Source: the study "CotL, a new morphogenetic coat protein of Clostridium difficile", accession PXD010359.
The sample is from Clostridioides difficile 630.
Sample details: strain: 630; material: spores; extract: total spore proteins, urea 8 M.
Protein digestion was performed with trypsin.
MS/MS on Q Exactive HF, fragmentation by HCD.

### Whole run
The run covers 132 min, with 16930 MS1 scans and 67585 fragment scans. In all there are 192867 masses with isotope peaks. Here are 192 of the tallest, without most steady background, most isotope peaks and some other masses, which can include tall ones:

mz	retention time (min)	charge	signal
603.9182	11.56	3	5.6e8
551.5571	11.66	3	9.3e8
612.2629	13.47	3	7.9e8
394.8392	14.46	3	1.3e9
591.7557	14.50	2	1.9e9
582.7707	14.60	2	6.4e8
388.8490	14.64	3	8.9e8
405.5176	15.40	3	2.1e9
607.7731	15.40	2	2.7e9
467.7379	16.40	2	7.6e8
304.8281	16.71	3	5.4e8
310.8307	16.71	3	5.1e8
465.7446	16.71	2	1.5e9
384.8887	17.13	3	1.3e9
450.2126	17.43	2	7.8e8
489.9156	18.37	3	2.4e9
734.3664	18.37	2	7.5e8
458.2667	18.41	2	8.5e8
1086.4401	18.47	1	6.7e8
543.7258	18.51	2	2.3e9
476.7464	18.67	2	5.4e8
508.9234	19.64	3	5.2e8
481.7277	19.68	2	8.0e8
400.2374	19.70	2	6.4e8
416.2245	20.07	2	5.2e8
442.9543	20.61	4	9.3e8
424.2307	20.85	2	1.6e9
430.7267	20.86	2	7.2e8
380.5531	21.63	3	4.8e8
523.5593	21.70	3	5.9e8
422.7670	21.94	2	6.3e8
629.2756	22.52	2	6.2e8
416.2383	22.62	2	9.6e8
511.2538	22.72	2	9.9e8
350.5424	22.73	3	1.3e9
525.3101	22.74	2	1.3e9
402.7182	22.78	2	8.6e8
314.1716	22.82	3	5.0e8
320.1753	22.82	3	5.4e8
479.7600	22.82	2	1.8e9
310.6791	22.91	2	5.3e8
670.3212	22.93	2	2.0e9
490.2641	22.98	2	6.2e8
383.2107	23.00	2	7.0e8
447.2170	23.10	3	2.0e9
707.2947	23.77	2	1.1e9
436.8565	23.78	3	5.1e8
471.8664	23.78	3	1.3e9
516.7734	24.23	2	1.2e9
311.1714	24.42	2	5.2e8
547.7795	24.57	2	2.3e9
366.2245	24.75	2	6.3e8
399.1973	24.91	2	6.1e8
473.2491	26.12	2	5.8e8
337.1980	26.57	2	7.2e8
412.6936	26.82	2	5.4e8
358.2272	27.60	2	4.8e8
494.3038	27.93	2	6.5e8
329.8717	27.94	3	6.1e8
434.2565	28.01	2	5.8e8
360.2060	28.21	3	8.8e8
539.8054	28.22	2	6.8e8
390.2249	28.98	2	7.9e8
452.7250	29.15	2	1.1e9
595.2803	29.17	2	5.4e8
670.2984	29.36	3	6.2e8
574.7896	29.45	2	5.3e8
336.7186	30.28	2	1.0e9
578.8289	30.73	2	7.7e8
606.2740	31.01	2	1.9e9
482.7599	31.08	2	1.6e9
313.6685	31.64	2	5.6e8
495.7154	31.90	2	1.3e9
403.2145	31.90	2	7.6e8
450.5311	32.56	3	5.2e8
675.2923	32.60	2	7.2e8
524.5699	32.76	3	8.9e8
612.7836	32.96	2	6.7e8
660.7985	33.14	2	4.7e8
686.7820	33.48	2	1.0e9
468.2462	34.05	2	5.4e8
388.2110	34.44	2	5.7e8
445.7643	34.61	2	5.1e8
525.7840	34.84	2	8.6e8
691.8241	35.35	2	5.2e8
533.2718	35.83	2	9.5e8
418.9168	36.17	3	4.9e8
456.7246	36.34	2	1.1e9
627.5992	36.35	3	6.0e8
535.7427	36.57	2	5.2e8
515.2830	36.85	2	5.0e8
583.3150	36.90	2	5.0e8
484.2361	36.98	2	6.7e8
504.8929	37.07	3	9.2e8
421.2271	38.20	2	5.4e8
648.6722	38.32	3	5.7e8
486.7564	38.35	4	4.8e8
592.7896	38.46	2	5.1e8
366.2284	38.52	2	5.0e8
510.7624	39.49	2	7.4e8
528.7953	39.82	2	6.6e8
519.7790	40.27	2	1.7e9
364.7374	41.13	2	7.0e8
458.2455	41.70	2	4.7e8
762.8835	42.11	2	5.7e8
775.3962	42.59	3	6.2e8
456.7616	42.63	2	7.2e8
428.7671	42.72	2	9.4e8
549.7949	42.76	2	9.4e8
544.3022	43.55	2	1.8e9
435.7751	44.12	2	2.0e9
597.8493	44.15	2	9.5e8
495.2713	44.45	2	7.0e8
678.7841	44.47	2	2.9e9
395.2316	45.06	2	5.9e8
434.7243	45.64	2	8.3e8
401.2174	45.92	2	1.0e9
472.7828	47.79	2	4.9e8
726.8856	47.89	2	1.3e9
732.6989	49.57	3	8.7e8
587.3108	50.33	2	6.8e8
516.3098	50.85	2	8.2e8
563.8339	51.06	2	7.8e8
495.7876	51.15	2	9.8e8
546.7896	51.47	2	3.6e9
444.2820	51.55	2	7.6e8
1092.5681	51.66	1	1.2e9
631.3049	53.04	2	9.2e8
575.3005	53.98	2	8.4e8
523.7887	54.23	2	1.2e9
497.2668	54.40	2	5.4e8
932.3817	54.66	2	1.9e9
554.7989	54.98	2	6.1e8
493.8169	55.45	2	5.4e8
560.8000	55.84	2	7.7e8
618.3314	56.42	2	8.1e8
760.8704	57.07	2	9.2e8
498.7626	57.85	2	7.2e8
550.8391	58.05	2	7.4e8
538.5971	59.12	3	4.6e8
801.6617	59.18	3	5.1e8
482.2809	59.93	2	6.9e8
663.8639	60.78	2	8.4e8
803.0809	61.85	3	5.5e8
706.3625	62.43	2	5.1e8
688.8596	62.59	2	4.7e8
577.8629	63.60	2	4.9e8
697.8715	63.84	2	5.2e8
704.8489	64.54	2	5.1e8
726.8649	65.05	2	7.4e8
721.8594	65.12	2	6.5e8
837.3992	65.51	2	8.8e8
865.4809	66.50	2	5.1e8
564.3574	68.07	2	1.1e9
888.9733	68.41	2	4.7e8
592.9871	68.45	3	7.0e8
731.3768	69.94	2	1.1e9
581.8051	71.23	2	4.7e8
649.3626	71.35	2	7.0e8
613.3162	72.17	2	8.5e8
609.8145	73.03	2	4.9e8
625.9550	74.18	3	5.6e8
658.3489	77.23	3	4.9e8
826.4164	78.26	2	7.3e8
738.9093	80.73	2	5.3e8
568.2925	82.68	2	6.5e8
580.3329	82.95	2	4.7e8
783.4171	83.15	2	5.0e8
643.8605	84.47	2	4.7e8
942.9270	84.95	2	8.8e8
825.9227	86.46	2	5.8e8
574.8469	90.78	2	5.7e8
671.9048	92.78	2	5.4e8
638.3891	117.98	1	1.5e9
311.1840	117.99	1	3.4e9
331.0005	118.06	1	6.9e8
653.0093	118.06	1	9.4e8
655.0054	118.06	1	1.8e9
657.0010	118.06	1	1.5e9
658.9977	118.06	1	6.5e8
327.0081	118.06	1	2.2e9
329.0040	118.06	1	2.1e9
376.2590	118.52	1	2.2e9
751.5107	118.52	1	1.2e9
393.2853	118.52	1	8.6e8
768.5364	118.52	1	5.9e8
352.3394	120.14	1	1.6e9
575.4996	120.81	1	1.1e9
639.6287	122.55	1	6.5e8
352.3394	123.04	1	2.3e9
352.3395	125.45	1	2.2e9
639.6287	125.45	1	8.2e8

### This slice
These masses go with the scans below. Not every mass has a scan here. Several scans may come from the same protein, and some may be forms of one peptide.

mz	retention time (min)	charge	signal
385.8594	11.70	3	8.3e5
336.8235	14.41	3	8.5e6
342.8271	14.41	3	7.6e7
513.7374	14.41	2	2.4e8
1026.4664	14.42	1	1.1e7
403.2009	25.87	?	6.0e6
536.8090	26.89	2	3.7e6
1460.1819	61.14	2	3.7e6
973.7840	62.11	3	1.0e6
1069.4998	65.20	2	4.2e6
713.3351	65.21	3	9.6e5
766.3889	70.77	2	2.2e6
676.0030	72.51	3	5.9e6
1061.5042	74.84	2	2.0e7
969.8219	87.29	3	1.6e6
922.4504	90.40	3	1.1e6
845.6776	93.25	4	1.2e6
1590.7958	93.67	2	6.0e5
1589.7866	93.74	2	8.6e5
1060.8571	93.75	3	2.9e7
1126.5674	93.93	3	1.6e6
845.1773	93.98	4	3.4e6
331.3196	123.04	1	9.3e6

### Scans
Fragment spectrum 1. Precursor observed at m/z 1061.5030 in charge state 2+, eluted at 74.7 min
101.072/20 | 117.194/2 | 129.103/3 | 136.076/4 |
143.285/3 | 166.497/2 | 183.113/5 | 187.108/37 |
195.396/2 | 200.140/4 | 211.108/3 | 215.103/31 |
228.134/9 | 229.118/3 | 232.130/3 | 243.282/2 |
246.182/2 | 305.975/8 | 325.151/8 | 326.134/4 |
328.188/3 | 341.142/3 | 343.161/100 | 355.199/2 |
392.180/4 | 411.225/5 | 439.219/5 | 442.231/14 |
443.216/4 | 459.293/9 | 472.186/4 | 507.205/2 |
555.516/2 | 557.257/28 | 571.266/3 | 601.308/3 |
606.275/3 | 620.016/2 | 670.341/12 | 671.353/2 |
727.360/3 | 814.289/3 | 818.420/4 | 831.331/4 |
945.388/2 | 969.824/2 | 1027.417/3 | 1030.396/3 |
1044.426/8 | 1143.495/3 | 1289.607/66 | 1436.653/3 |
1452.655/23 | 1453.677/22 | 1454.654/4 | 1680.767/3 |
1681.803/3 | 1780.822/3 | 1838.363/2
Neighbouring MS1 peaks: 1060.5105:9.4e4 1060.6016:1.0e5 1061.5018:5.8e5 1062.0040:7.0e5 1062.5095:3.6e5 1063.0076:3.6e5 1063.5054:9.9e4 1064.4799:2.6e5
Ions assigned:
ion	m/z
y2+	246.182
y4+	459.293
y7+	818.420
y11+	1289.607
y14+	1680.767
b2+	215.103
b3+	343.161
b4+	442.231
b5+	557.257
b6+	670.341
y1-H2O+	129.103
b3-H2O+	325.151
b3-NH3+	326.134
a2+	187.108
int(VQ-CO)	200.140
int(VQ)	228.134
int(DI)	229.118
int(VDI)	328.188
int(DIY)	392.180
int(PENM)	472.186
imm. Q	101.072
imm. Y	136.076
Top candidate: DVQVDIYPENMTEENVVK
Assignment confidence: 99%

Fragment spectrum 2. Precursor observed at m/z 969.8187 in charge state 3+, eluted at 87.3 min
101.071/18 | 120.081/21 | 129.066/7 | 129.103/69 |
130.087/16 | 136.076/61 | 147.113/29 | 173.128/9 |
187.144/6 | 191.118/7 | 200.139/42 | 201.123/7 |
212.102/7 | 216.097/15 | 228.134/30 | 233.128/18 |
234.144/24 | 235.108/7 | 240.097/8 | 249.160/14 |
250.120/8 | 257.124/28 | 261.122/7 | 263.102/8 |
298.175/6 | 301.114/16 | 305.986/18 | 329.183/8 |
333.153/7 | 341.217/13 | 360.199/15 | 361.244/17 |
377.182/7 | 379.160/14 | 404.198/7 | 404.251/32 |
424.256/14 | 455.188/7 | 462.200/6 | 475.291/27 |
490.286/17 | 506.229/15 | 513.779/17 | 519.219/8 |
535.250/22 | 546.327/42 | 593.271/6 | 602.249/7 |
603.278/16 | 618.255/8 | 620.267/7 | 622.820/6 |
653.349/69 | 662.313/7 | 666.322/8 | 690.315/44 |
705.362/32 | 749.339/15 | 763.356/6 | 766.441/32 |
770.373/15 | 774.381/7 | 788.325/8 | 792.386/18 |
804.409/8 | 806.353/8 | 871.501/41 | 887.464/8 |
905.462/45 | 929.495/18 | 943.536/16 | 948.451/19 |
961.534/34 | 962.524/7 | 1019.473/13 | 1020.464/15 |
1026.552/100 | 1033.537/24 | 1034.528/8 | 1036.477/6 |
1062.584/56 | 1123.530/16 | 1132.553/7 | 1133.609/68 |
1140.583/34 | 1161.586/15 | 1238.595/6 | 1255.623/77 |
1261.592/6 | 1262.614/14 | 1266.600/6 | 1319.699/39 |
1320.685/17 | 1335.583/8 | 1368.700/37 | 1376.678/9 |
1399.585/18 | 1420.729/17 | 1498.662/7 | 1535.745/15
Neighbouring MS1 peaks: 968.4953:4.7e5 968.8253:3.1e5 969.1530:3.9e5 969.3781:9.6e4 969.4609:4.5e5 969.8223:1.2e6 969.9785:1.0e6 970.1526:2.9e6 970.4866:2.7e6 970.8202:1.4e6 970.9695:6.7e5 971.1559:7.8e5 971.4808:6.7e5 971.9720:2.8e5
Ions assigned:
ion	m/z
y1+	147.113
y3+	361.244
y4+	490.286
y5+	653.349
y7+	929.495
y8+	1026.552
y8++	513.779
y9+	1140.583
y10+	1255.623
y11+	1368.700
b2+	200.139
b5+	535.250
b7+	705.362
b8+	792.386
b9+	905.462
b10+	1033.537
b11+	1161.586
b13+	1376.678
b14++	770.373
y1-H2O+	129.103
y1-NH3+	130.087
y10-NH3+	1238.595
b8-H2O+	774.381
b9-H2O+	887.464
b12-H2O++	622.820
int(IS-CO)	173.128
int(IS)	201.123
int(NP)	212.102
int(TN)	216.097
int(PY-CO)	233.128
int(QQ)	257.124
int(PY)	261.122
int(SIQ)	329.183
int(TNY)	379.160
imm. Q	101.071
imm. Y	136.076
Top candidate: AKGYDGISIQQTNYIDNPYIYETLK
Assignment confidence: 99%

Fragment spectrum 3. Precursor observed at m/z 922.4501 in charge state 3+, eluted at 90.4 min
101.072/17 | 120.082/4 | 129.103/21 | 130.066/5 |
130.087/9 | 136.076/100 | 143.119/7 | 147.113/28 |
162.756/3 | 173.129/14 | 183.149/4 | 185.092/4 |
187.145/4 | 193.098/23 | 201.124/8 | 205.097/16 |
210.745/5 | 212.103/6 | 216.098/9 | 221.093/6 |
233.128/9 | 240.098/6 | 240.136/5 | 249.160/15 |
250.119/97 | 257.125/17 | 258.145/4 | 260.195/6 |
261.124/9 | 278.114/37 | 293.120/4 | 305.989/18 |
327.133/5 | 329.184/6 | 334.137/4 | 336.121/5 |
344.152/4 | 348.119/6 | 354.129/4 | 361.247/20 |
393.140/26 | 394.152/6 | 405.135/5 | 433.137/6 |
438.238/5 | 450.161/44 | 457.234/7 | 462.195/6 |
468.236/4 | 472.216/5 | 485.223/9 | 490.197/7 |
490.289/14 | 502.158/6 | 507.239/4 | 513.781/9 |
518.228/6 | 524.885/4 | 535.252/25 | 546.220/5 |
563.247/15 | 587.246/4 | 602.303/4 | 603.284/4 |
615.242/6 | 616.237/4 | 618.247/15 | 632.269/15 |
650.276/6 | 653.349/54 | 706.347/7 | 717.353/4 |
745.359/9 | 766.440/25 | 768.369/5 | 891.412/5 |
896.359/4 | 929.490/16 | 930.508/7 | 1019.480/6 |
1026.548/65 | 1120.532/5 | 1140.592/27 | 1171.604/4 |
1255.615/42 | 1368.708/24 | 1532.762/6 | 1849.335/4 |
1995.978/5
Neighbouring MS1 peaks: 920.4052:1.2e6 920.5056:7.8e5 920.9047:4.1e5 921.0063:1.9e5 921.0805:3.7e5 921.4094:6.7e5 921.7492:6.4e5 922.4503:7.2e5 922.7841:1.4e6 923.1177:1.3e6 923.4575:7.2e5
Relative to scan 2, this peptide measures about 142.11 Da lighter. Shared peaks include that scan's y4+, y5+, y7+, y8+, y8++, y9+, y10+ and y11+. Shifted by that mass: that scan's b5+ to 393.140 (b3+ here), b7+ to 563.247 (b5+ here), b8+ to 650.276 (b6+ here), b10+ to 891.412 (b8+ here), b11+ to 1019.480 (b9+ here).
Ions assigned:
ion	m/z
y1+	147.113
y2+	260.195
y3+	361.247
y4+	490.289
y5+	653.349
y6+	766.440
y7+	929.490
y8+	1026.548
y8++	513.781
y9+	1140.592
y10+	1255.615
y11+	1368.708
b2+	278.114
b3+	393.140
b4+	450.161
b5+	563.247
b6+	650.276
b8+	891.412
b9+	1019.480
b10+	1120.532
y1-H2O+	129.103
y1-NH3+	130.087
b6-H2O+	632.269
b7-H2O+	745.359
a2+	250.119
a5+	535.252
int(IS-CO)	173.129
int(IS)	201.124
int(NP)	212.103
int(TN)	216.098
int(PY-CO)	233.128
int(GIS-H2O)	240.136
int(QQ)	257.125
int(GIS)	258.145
int(PY)	261.124
int(DNP)	327.133
int(SIQ)	329.184
int(YDG)	336.121
int(QQTN)	472.216
int(DNPY)	490.197
imm. Q	101.072
imm. Y	136.076
Top candidate: (cam)-GYDGISIQQTNYIDNPYIYETLK
Assignment confidence: 70%

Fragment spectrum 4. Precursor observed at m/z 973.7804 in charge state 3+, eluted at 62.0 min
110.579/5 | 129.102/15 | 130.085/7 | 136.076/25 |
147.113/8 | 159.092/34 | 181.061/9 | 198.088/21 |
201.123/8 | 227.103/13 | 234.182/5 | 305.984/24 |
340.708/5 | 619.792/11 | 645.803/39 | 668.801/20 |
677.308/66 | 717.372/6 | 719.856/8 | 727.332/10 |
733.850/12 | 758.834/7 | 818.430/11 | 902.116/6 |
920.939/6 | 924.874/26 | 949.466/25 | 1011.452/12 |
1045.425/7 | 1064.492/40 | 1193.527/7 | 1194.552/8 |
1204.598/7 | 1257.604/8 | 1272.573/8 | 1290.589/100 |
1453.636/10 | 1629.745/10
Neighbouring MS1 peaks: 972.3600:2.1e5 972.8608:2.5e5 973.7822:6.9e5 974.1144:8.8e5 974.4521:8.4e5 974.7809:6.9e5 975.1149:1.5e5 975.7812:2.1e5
Ions assigned:
ion	m/z
y1+	147.113
y6+	717.372
y7+	818.430
y8+	949.466
y9+	1064.492
y10+	1193.527
y11+	1290.589
y11++	645.803
y12+	1453.636
y12++	727.332
y20++	1194.552
b8+	1011.452
b10++	619.792
b11++	677.308
b12++	733.850
b13+	1629.745
y1-H2O+	129.102
y1-NH3+	130.085
y11-H2O+	1272.573
b11-NH3++	668.801
int(PE)	227.103
imm. Y	136.076
imm. W	159.092
Top candidate: WSEEHKDVQVDIYPEN(deam)MTEENVVK
Assignment confidence: 98%

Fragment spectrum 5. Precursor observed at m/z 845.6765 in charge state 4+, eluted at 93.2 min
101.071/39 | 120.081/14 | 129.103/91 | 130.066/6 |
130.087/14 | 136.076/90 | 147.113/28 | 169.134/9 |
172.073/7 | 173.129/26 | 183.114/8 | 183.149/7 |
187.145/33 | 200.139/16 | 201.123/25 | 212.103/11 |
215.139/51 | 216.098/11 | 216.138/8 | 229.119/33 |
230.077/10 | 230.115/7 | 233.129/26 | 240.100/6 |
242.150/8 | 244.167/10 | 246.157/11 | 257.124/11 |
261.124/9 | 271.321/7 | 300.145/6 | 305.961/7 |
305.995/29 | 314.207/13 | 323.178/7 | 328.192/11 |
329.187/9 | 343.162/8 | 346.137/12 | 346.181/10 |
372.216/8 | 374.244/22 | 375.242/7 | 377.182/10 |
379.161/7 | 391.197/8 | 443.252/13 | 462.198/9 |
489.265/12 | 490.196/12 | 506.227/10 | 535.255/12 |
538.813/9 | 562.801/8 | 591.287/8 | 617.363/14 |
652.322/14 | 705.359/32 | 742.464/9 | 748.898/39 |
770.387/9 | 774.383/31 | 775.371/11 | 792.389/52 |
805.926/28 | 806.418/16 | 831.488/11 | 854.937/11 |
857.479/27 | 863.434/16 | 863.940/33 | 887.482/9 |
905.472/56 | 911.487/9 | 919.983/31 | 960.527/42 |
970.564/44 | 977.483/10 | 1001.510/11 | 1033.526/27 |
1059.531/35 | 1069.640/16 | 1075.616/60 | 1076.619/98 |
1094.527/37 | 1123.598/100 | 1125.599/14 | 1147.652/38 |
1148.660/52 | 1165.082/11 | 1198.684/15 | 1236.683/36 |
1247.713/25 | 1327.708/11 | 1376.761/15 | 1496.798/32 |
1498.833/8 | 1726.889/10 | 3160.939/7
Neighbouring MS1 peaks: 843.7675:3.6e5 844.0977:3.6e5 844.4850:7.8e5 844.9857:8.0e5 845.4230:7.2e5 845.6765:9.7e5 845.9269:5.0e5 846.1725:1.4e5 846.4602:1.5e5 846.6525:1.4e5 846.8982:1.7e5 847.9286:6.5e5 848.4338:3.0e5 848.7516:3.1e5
Ions assigned:
ion	m/z
y1+	147.113
y4+	374.244
y5+	489.265
y6+	617.363
y8+	831.488
y9+	960.527
y10+	1123.598
y11+	1236.683
y13+	1496.798
y13++	748.898
y14++	805.926
y15++	863.434
y16++	919.983
y17++	1001.510
b2+	200.139
b5+	535.255
b7+	705.359
b8+	792.389
b9+	905.472
b10+	1033.526
b14++	770.387
y1-H2O+	129.103
y1-NH3+	130.087
y15-NH3++	854.937
b2-NH3+	183.114
b8-H2O+	774.383
b8-NH3+	775.371
int(ISI)	314.207
int(IDN)	343.162
int(TNY)	379.161
int(NYI)	391.197
int(DNPY)	490.196
int(NYID)	506.227
imm. Q	101.071
imm. Y	136.076
y15++ iso1	863.940
Top candidate: AKGYDGISIQQTNYIDNPYIYETLKDAGVK via the M+2 peak
Assignment confidence: 65%
Not ruled out: AKGYDGISIQQTN(deam)YIDNPYIYETLKDAGVK via the M+1 peak - 30%; AKGYDGISIQQ(deam)TNYIDNPYIYETLKDAGVK via the M+1 peak - 5%

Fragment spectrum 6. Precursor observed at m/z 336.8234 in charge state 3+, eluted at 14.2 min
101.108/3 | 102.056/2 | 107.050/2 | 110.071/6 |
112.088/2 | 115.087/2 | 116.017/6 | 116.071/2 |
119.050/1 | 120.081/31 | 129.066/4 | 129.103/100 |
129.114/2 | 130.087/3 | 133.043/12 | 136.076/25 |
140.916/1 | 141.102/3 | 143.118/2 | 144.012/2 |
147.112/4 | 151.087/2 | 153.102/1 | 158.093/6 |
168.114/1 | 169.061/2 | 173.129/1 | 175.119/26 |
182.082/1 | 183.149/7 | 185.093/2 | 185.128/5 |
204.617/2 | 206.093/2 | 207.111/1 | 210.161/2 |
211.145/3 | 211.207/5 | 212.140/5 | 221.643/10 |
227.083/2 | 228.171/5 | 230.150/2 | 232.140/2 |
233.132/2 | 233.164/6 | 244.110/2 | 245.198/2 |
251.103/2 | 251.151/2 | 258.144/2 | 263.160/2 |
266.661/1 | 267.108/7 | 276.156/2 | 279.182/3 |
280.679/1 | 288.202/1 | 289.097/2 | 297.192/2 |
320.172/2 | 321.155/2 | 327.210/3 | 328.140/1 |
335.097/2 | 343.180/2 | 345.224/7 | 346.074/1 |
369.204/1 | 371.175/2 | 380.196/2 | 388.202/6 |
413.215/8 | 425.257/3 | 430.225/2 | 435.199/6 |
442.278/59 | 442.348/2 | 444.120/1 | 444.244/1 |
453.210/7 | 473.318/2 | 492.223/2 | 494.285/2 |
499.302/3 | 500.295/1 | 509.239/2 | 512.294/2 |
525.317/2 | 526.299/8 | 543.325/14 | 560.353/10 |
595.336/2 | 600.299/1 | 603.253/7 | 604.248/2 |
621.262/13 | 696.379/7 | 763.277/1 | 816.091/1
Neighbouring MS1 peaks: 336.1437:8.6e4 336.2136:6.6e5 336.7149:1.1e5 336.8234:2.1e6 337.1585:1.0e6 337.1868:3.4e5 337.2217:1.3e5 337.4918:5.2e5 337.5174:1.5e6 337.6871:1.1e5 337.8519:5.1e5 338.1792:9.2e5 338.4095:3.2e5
Ions assigned:
ion	m/z
y1+	175.119
y3+	435.199
y4+	492.223
y5+	621.262
b2+	228.171
b3+	388.202
y1-NH3+	158.093
y2-H2O+	320.172
y2-NH3+	321.155
y5-H2O+	603.253
y6-H2O+	763.277
b2-H2O+	210.161
b2-NH3+	211.145
b3-NH3+	371.175
a1+	101.108
imm. E	102.056
imm. R-NH3	112.088
imm. R	129.114
imm. C(cam)	133.043
imm. Y	136.076
Top candidate: KVC(cam)EGD(-h2o)YR
Assignment confidence: 60%
Not ruled out: KVC(cam)E(-h2o)GDYR - 25%

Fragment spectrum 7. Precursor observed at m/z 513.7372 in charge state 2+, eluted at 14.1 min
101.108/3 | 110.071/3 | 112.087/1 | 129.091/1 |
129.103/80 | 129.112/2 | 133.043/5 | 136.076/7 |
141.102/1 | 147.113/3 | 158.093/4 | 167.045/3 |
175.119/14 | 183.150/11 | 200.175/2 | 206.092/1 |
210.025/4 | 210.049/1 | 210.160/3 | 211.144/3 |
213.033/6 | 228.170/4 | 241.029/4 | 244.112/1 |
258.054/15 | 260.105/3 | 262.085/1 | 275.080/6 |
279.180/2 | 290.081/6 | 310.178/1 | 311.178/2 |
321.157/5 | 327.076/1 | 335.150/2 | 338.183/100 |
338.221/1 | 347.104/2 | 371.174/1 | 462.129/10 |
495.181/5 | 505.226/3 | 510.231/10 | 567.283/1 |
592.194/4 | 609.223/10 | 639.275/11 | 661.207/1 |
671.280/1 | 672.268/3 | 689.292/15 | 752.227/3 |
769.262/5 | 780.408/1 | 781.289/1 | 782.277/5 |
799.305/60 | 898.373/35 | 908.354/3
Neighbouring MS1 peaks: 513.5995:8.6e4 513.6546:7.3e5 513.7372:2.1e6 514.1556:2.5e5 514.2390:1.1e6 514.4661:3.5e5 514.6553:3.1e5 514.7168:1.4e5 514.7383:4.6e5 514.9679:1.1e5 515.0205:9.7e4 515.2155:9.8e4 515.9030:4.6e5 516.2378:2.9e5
Ions assigned:
ion	m/z
y1+	175.119
y2+	338.183
y4+	510.231
y5+	639.275
y6+	799.305
y7+	898.373
b2+	228.170
b6+	689.292
y1-NH3+	158.093
y2-NH3+	321.157
y6-H2O+	781.289
y6-NH3+	782.277
b2-H2O+	210.160
b2-NH3+	211.144
b3-NH3+	371.174
b6-H2O+	671.280
b6-NH3+	672.268
a1+	101.108
a2+	200.175
prec-NH3++	505.226
int(VC(cam))	260.105
int(C(cam)E-CO)	262.085
int(C(cam)E)	290.081
int(C(cam)EG)	347.104
int(C(cam)EGD)	462.129
imm. R-NH3	112.087
imm. R	129.112
imm. C(cam)	133.043
imm. Y	136.076
Top candidate: KVC(cam)EGDYR
Assignment confidence: 99%

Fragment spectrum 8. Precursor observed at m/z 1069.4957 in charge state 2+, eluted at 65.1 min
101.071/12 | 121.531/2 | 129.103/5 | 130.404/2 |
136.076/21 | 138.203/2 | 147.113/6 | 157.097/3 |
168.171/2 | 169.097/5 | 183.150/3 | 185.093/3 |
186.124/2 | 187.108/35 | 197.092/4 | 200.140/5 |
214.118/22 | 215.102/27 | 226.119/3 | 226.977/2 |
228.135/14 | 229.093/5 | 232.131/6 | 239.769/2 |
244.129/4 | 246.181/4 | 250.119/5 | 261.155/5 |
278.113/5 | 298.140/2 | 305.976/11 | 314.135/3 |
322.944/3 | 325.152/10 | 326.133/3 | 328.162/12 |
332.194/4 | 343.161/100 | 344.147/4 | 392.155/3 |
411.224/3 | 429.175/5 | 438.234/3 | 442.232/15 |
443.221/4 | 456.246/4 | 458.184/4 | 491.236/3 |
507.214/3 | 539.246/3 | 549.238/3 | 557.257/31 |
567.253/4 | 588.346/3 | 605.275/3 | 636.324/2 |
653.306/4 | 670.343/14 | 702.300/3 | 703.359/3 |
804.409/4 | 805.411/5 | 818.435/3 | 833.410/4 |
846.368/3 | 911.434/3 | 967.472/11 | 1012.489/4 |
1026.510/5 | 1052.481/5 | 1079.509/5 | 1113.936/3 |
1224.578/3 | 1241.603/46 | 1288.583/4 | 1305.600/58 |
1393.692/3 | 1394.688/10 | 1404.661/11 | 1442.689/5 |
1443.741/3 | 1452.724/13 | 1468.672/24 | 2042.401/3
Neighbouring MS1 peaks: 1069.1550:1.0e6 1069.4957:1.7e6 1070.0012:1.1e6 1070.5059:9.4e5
Compared with scan 1, this peptide measures about 15.99 Da heavier. The peaks in common include scan 1's b2+, b3+, b4+, b5+, b6+, y2+ and y7+. Shifted by that mass: scan 1's y11+ to 1305.600.
Ions assigned:
ion	m/z
y1+	147.113
y2+	246.181
y5+	588.346
y7+	818.435
y9+	1079.509
y11+	1305.600
y11++	653.306
y12+	1468.672
b2+	215.102
b3+	343.161
b4+	442.232
b5+	557.257
b6+	670.343
b7+	833.410
y1-H2O+	129.103
y11-CH4SO+	1241.603
y11-NH3+	1288.583
y12-CH4SO+	1404.661
b2-H2O+	197.092
b3-H2O+	325.152
b3-NH3+	326.133
b5-H2O+	539.246
a2+	187.108
a7+	805.411
int(NV-CO)	186.124
int(VQ-CO)	200.140
int(NV)	214.118
int(VQ)	228.135
int(QVDI)	456.246
imm. Q	101.071
imm. Y	136.076
Top candidate: DVQVDIYPENM(ox)TEENVVK
Assignment confidence: 90%

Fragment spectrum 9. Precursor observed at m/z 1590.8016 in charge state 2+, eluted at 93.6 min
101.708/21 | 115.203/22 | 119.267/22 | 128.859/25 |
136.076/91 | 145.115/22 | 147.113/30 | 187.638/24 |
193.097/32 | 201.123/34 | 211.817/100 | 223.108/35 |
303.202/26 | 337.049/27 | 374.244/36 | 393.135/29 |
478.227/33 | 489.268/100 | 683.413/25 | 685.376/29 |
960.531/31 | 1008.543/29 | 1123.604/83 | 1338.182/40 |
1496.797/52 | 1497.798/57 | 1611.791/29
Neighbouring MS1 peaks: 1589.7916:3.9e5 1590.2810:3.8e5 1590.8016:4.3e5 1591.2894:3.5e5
Ions assigned:
ion	m/z
y1+	147.113
y3+	303.202
y4+	374.244
y5+	489.268
y9+	960.531
y10+	1123.604
y13+	1496.797
b4+	393.135
a2+	193.097
int(IS)	201.123
imm. Y	136.076
y13+ iso1	1497.798
Top candidate: GYDGISIQQTNYIDNPYIYETLKDAGVK via the M+2 peak
Assignment confidence: 75%
Not ruled out: GYDGISIQQTNYIDN(deam)PYIYETLKDAGVK via the M+1 peak - 5%

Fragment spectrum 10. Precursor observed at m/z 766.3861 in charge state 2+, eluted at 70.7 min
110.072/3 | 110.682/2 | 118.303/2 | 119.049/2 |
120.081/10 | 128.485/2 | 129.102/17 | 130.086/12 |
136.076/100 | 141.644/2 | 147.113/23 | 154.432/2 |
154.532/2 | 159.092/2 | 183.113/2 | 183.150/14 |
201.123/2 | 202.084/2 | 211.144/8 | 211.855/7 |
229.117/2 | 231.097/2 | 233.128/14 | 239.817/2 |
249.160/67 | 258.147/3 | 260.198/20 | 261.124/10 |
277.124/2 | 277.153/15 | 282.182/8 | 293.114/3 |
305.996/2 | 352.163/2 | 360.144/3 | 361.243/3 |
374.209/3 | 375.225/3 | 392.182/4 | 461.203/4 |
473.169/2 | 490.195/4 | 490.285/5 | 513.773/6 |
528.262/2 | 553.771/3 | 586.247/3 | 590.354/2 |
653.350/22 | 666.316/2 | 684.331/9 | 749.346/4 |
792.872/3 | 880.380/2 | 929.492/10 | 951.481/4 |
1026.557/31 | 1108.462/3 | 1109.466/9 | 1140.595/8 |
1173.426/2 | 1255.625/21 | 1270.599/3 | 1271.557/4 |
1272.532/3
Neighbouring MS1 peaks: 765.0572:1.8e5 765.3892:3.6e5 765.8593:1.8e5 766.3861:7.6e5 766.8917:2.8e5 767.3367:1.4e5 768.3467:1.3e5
Relative to scan 2, this peptide measures about 1375.68 Da lighter. Shared peaks include that scan's y3+, y4+, y5+, y7+, y8+, y8++, y9+ and y10+.
Ions assigned:
ion	m/z
y1+	147.113
y2+	260.198
y3+	361.243
y4+	490.285
y5+	653.350
y7+	929.492
y8+	1026.557
y8++	513.773
y9+	1140.595
y10+	1255.625
b2+	277.153
b3+	392.182
y1-H2O+	129.102
y1-NH3+	130.086
b5-NH3+	586.247
a2+	249.160
int(ID-CO)	201.123
int(ID)	229.117
int(ET)	231.097
int(PY-CO)	233.128
int(PY)	261.124
int(YE)	293.114
int(PYI)	374.209
int(DNPY)	490.195
int(PYIYE)	666.316
imm. Y	136.076
Top candidate: YIDNPYIYETLK
Assignment confidence: 99%

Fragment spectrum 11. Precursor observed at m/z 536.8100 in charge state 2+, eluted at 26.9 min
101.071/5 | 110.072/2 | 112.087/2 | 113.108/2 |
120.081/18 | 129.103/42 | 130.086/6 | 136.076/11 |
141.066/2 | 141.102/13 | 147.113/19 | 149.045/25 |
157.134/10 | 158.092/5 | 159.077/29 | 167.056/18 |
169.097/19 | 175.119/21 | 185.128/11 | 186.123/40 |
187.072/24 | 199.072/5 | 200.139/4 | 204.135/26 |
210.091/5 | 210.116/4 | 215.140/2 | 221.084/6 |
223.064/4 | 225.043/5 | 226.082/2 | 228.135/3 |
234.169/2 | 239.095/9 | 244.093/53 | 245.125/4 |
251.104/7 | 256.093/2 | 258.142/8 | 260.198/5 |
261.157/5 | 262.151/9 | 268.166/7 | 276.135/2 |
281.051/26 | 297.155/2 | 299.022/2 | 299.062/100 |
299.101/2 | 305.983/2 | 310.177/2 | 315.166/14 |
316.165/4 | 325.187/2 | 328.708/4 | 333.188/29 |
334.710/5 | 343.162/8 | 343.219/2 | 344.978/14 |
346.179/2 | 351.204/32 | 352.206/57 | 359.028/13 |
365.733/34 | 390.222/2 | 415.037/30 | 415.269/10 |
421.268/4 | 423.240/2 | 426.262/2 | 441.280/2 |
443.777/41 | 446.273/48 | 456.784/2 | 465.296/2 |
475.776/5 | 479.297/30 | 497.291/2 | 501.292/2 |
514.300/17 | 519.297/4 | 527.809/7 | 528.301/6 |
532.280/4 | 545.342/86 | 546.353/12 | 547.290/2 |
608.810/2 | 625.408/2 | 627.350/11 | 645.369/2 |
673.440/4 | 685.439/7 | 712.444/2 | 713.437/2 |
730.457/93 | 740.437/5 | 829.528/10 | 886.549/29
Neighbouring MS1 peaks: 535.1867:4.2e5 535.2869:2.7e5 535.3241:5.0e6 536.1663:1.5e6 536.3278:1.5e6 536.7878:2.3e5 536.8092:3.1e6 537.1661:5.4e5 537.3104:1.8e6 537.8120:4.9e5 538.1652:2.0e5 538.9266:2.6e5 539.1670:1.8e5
Ions assigned:
ion	m/z
y1+	175.119
y2+	262.151
y3+	333.188
y4+	446.273
y5+	545.342
y6+	730.457
y6++	365.733
y7+	829.528
y7++	415.269
y8+	886.549
y8++	443.777
y9++	479.297
b2+	187.072
b3+	244.093
b4+	343.162
b6+	627.350
b7+	740.437
y1-NH3+	158.092
y2-NH3+	245.125
y3-NH3+	316.165
y6-H2O+	712.444
y6-NH3+	713.437
b3-H2O+	226.082
a2+	159.077
a4+	315.166
prec-H2O++	527.809
prec-NH3++	528.301
int(IA-CO)	157.134
int(IA)	185.128
int(AGV)	228.135
int(GVK(cam)V)	441.280
imm. R-NH3	112.087
Top candidate: DAGVK(cam)VIASR
Assignment confidence: 90%

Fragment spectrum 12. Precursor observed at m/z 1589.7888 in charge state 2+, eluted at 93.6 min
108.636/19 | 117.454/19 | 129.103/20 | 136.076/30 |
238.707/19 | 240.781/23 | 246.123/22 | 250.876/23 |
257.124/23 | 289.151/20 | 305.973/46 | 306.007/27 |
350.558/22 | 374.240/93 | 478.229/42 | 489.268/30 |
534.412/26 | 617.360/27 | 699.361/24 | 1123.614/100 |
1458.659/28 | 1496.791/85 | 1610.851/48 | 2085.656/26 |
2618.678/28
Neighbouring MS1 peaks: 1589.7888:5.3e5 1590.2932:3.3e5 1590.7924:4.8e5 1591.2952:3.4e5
Ions assigned:
ion	m/z
y4+	374.240
y5+	489.268
y6+	617.360
y10+	1123.614
y13+	1496.791
y14+	1610.851
y1-H2O+	129.103
b26-NH3++	1458.659
int(QQ)	257.124
imm. Y	136.076
Top candidate: GYDGISIQQTNYIDNPYIYETLKDAGVK
Assignment confidence: 60%

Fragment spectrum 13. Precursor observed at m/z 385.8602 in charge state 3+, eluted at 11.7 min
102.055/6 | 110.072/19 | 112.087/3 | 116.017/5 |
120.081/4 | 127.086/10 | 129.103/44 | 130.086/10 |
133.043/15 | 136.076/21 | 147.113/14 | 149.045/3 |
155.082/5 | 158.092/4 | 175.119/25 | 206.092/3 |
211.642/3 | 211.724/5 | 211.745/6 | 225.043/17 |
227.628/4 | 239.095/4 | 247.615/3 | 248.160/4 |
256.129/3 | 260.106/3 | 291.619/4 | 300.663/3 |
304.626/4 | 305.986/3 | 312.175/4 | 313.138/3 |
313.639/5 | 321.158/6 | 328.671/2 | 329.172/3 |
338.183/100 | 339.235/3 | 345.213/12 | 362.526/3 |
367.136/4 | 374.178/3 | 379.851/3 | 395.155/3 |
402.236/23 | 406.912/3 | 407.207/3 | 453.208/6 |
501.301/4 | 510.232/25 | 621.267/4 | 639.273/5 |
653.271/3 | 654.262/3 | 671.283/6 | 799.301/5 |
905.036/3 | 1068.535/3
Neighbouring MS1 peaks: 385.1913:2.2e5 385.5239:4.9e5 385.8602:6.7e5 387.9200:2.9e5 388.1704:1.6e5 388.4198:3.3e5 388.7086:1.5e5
Ions assigned:
ion	m/z
y1+	175.119
y2+	338.183
y3+	453.208
y4+	510.232
y5+	639.273
y6+	799.301
b2++	129.103
y1-NH3+	158.092
y2-NH3+	321.158
y5-H2O+	621.267
prec-NH3+++	379.851
int(VC(cam))	260.106
imm. E	102.055
imm. R-NH3	112.087
imm. C(cam)	133.043
imm. Y	136.076
Top candidate: KKVC(cam)EGDYR via the M+1 peak
Assignment confidence: 99%

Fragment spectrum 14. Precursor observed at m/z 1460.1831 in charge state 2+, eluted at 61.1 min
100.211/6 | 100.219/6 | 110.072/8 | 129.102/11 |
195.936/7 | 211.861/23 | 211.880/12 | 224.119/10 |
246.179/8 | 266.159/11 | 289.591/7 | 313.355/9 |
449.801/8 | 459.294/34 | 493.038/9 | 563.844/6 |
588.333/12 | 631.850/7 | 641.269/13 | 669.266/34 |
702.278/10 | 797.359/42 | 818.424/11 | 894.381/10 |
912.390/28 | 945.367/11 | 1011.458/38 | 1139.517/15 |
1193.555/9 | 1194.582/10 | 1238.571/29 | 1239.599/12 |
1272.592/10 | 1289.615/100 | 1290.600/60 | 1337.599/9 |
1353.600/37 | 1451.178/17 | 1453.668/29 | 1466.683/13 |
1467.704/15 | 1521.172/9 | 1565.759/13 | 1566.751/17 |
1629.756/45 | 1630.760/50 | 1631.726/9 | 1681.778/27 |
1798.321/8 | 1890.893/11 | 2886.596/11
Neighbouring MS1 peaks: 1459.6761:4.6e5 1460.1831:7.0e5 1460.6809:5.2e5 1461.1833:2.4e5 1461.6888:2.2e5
Same neutral mass as scan 4, in a different charge state. Recurring here: scan 4's b8+, b13+, y7+ and y11+.
Ions assigned:
ion	m/z
y2+	246.179
y4+	459.294
y5+	588.333
y7+	818.424
y10+	1193.555
y11+	1290.600
y12+	1453.668
y13+	1566.751
y14+	1681.778
y20++	1194.582
b5+	669.266
b6+	797.359
b7+	912.390
b8+	1011.458
b9+	1139.517
b10+	1238.571
b11+	1353.600
b12+	1466.683
b13+	1629.756
b22++	1337.599
y1-H2O+	129.102
y11-H2O+	1272.592
y16-H2O+	1890.893
b7-H2O+	894.381
a5+	641.269
prec-H2O++	1451.178
imm. H	110.072
b13+ iso1	1630.760
Top candidate: WSEEHKDVQVDIYPEN(deam)MTEENVVK
Assignment confidence: 75%
Not ruled out: WSEEHKDVQVDIYPENMTEENVVK via the M+1 peak - 15%

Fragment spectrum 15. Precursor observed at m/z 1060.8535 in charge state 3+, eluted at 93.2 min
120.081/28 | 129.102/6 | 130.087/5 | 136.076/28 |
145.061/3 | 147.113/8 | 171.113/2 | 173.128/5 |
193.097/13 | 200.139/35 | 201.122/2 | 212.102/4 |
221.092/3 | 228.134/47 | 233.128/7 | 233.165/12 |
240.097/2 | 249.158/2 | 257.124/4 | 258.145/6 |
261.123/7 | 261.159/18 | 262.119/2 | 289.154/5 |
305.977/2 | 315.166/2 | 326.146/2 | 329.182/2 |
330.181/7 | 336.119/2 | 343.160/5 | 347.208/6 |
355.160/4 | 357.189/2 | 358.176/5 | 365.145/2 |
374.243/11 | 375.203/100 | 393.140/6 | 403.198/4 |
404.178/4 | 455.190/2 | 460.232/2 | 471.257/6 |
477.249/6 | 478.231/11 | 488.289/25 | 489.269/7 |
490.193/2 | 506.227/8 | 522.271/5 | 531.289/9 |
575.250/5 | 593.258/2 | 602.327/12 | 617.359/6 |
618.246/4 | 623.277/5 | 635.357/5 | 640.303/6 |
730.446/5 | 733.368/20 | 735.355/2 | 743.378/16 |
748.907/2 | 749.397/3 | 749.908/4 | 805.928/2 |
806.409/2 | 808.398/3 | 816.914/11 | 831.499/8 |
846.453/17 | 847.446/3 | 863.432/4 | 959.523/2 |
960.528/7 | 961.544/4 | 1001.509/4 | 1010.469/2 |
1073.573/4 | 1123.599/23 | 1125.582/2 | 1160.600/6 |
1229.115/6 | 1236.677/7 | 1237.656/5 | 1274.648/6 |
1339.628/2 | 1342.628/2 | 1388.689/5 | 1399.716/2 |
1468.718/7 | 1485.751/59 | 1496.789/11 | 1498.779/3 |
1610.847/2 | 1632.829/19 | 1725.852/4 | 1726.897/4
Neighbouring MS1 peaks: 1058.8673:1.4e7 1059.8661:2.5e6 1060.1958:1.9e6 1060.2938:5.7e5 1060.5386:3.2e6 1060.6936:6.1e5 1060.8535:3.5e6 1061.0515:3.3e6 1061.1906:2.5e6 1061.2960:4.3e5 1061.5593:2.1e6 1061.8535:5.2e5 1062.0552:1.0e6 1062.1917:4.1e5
Ions assigned:
ion	m/z
y1+	147.113
y4+	374.243
y5+	489.269
y6+	617.359
y7+	730.446
y8+	831.499
y9+	960.528
y10+	1123.599
y11+	1236.677
y13+	1496.789
y13++	748.907
y14+	1610.847
y14++	805.928
y15+	1725.852
y15++	863.432
y17++	1001.509
b2+	221.092
b3+	336.119
b4+	393.140
b5+	506.227
b6+	593.258
y1-H2O+	129.102
y1-NH3+	130.087
y5-H2O+	471.257
y21-NH3++	1229.115
b6-H2O+	575.250
a2+	193.097
a4+	365.145
a5+	478.231
int(AGV)	228.134
int(GIS)	258.145
int(KDA)	315.166
int(SIQ)	329.182
int(IDN)	343.160
int(DNPY)	490.193
imm. Y	136.076
Top candidate: GYDGISIQQTN(deam)YIDNPYIYETLKDAGVK via the M+1 peak
Assignment confidence: 55%
Not ruled out: GYDGISIQQ(deam)TNYIDNPYIYETLKDAGVK via the M+1 peak - 10%; GYDGISIQ(deam)QTNYIDNPYIYETLKDAGVK via the M+1 peak - 10%; GYDGISIQQTNYIDNPYIYETLKDAGVK via the M+2 peak - 10%

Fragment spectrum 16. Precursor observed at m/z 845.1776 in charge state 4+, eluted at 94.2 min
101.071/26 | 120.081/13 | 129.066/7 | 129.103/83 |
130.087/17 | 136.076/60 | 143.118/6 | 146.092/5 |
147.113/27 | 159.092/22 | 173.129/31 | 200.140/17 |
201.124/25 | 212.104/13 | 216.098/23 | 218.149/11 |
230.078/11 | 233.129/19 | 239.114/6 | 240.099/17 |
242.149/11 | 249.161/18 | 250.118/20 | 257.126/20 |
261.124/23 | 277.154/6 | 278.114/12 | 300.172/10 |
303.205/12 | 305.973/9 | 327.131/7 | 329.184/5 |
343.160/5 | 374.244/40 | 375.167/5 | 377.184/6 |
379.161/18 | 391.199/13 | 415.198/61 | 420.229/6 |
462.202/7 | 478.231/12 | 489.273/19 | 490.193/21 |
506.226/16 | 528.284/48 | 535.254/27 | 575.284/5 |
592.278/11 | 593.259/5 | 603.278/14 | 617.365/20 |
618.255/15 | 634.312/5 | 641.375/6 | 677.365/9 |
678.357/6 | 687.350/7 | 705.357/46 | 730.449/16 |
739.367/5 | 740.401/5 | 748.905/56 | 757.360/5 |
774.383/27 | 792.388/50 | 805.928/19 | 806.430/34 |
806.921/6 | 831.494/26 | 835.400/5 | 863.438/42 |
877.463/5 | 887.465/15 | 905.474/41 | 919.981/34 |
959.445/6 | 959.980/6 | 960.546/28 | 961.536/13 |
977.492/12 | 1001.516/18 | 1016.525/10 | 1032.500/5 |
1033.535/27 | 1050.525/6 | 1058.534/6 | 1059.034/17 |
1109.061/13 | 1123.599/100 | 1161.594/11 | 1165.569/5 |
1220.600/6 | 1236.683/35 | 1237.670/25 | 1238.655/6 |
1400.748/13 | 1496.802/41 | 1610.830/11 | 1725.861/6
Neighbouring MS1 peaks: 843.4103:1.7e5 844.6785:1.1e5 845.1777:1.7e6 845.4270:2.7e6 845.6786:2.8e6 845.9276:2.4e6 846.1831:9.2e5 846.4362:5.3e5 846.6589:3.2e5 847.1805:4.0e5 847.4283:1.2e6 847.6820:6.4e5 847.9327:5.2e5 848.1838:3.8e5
Against scan 2, this peptide measures about 470.25 Da heavier. Recurring here: that scan's b2+, b5+, b7+, b8+, b9+, b10+, b11+ and y1+. Moved by the same mass, divided by the ion's charge: scan 2's y3+ to 831.494 (y8+ here), y4+ to 960.546 (y9+ here), y5+ to 1123.599 (y10+ here), y8+ to 1496.802 (y13+ here), y8++ to 748.905 (y13++ here).
Ions assigned:
ion	m/z
y1+	147.113
y3+	303.205
y4+	374.244
y5+	489.273
y6+	617.365
y7+	730.449
y8+	831.494
y9+	960.546
y10+	1123.599
y11+	1236.683
y13+	1496.802
y13++	748.905
y14+	1610.830
y14++	805.928
y15+	1725.861
y15++	863.438
y16++	919.981
y17++	1001.516
y18++	1058.534
y19++	1109.061
b2+	200.140
b4+	420.229
b5+	535.254
b6+	592.278
b7+	705.357
b8+	792.388
b9+	905.474
b10+	1033.535
b11+	1161.594
y1-H2O+	129.103
y1-NH3+	130.087
y13-NH3++	740.401
b7-H2O+	687.350
b8-H2O+	774.383
b9-H2O+	887.465
a7+	677.365
int(AG)	129.066
int(IS-CO)	173.129
int(IS)	201.124
int(NP)	212.104
int(TN)	216.098
int(DN)	230.078
int(PY-CO)	233.129
int(IQ)	242.149
int(YI-CO)	249.161
int(NY-CO)	250.118
int(QQ)	257.126
int(PY)	261.124
int(YI)	277.154
int(NY)	278.114
int(DNP)	327.131
int(SIQ)	329.184
int(IDN)	343.160
int(NPY)	375.167
int(TNY)	379.161
int(NYI)	391.199
int(DNPY)	490.193
int(NYID)	506.226
imm. Q	101.071
imm. Y	136.076
y14++ iso1	806.430
Top candidate: AKGYDGISIQQTNYIDNPYIYETLKDAGVK
Assignment confidence: 99%

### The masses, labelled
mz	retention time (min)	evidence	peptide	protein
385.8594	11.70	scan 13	KKVC(cam)EGDYR via the M+1 peak	ldhA
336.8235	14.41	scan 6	KVC(cam)EGD(-h2o)YR (site uncertain)	ldhA
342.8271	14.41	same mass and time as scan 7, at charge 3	KVC(cam)EGDYR	ldhA
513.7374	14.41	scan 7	KVC(cam)EGDYR	ldhA
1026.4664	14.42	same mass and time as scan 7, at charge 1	KVC(cam)EGDYR	ldhA
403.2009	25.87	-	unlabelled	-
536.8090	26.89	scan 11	DAGVK(cam)VIASR	ldhA
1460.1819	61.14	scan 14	WSEEHKDVQVDIYPEN(deam)MTEENVVK (uncertain)	ldhA
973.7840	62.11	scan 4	WSEEHKDVQVDIYPEN(deam)MTEENVVK	ldhA
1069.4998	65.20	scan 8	DVQVDIYPENM(ox)TEENVVK	ldhA
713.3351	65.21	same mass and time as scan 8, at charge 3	DVQVDIYPENM(ox)TEENVVK	ldhA
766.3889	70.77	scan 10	YIDNPYIYETLK	ldhA
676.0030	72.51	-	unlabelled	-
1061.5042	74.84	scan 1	DVQVDIYPENMTEENVVK	ldhA
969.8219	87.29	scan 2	AKGYDGISIQQTNYIDNPYIYETLK	ldhA
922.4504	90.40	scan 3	(cam)-GYDGISIQQTNYIDNPYIYETLK (uncertain)	ldhA, if the peptide is right
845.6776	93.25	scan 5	AKGYDGISIQQTNYIDNPYIYETLKDAGVK via the M+2 peak (uncertain)	ldhA
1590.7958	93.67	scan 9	GYDGISIQQTNYIDNPYIYETLKDAGVK via the M+2 peak (uncertain)	ldhA, if the peptide is right
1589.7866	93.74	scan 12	GYDGISIQQTNYIDNPYIYETLKDAGVK (uncertain)	ldhA, if the peptide is right
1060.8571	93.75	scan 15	GYDGISIQQTN(deam)YIDNPYIYETLKDAGVK via the M+1 peak (uncertain)	ldhA
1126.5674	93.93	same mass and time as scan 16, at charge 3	AKGYDGISIQQTNYIDNPYIYETLKDAGVK	ldhA
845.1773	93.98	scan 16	AKGYDGISIQQTNYIDNPYIYETLKDAGVK	ldhA
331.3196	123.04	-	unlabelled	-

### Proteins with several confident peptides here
- Scans 1, 2, 4, 5, 6, 7, 8, 10, 11, 13, 14, 15 and 16: 9 peptides of D-2-hydroxyacid dehydrogenase (NAD(+)) (ldhA, Q5U922). These scans cover residues 19-77 and 127-135 of its 332 residues. Scans 3, 9 and 12 may belong here too.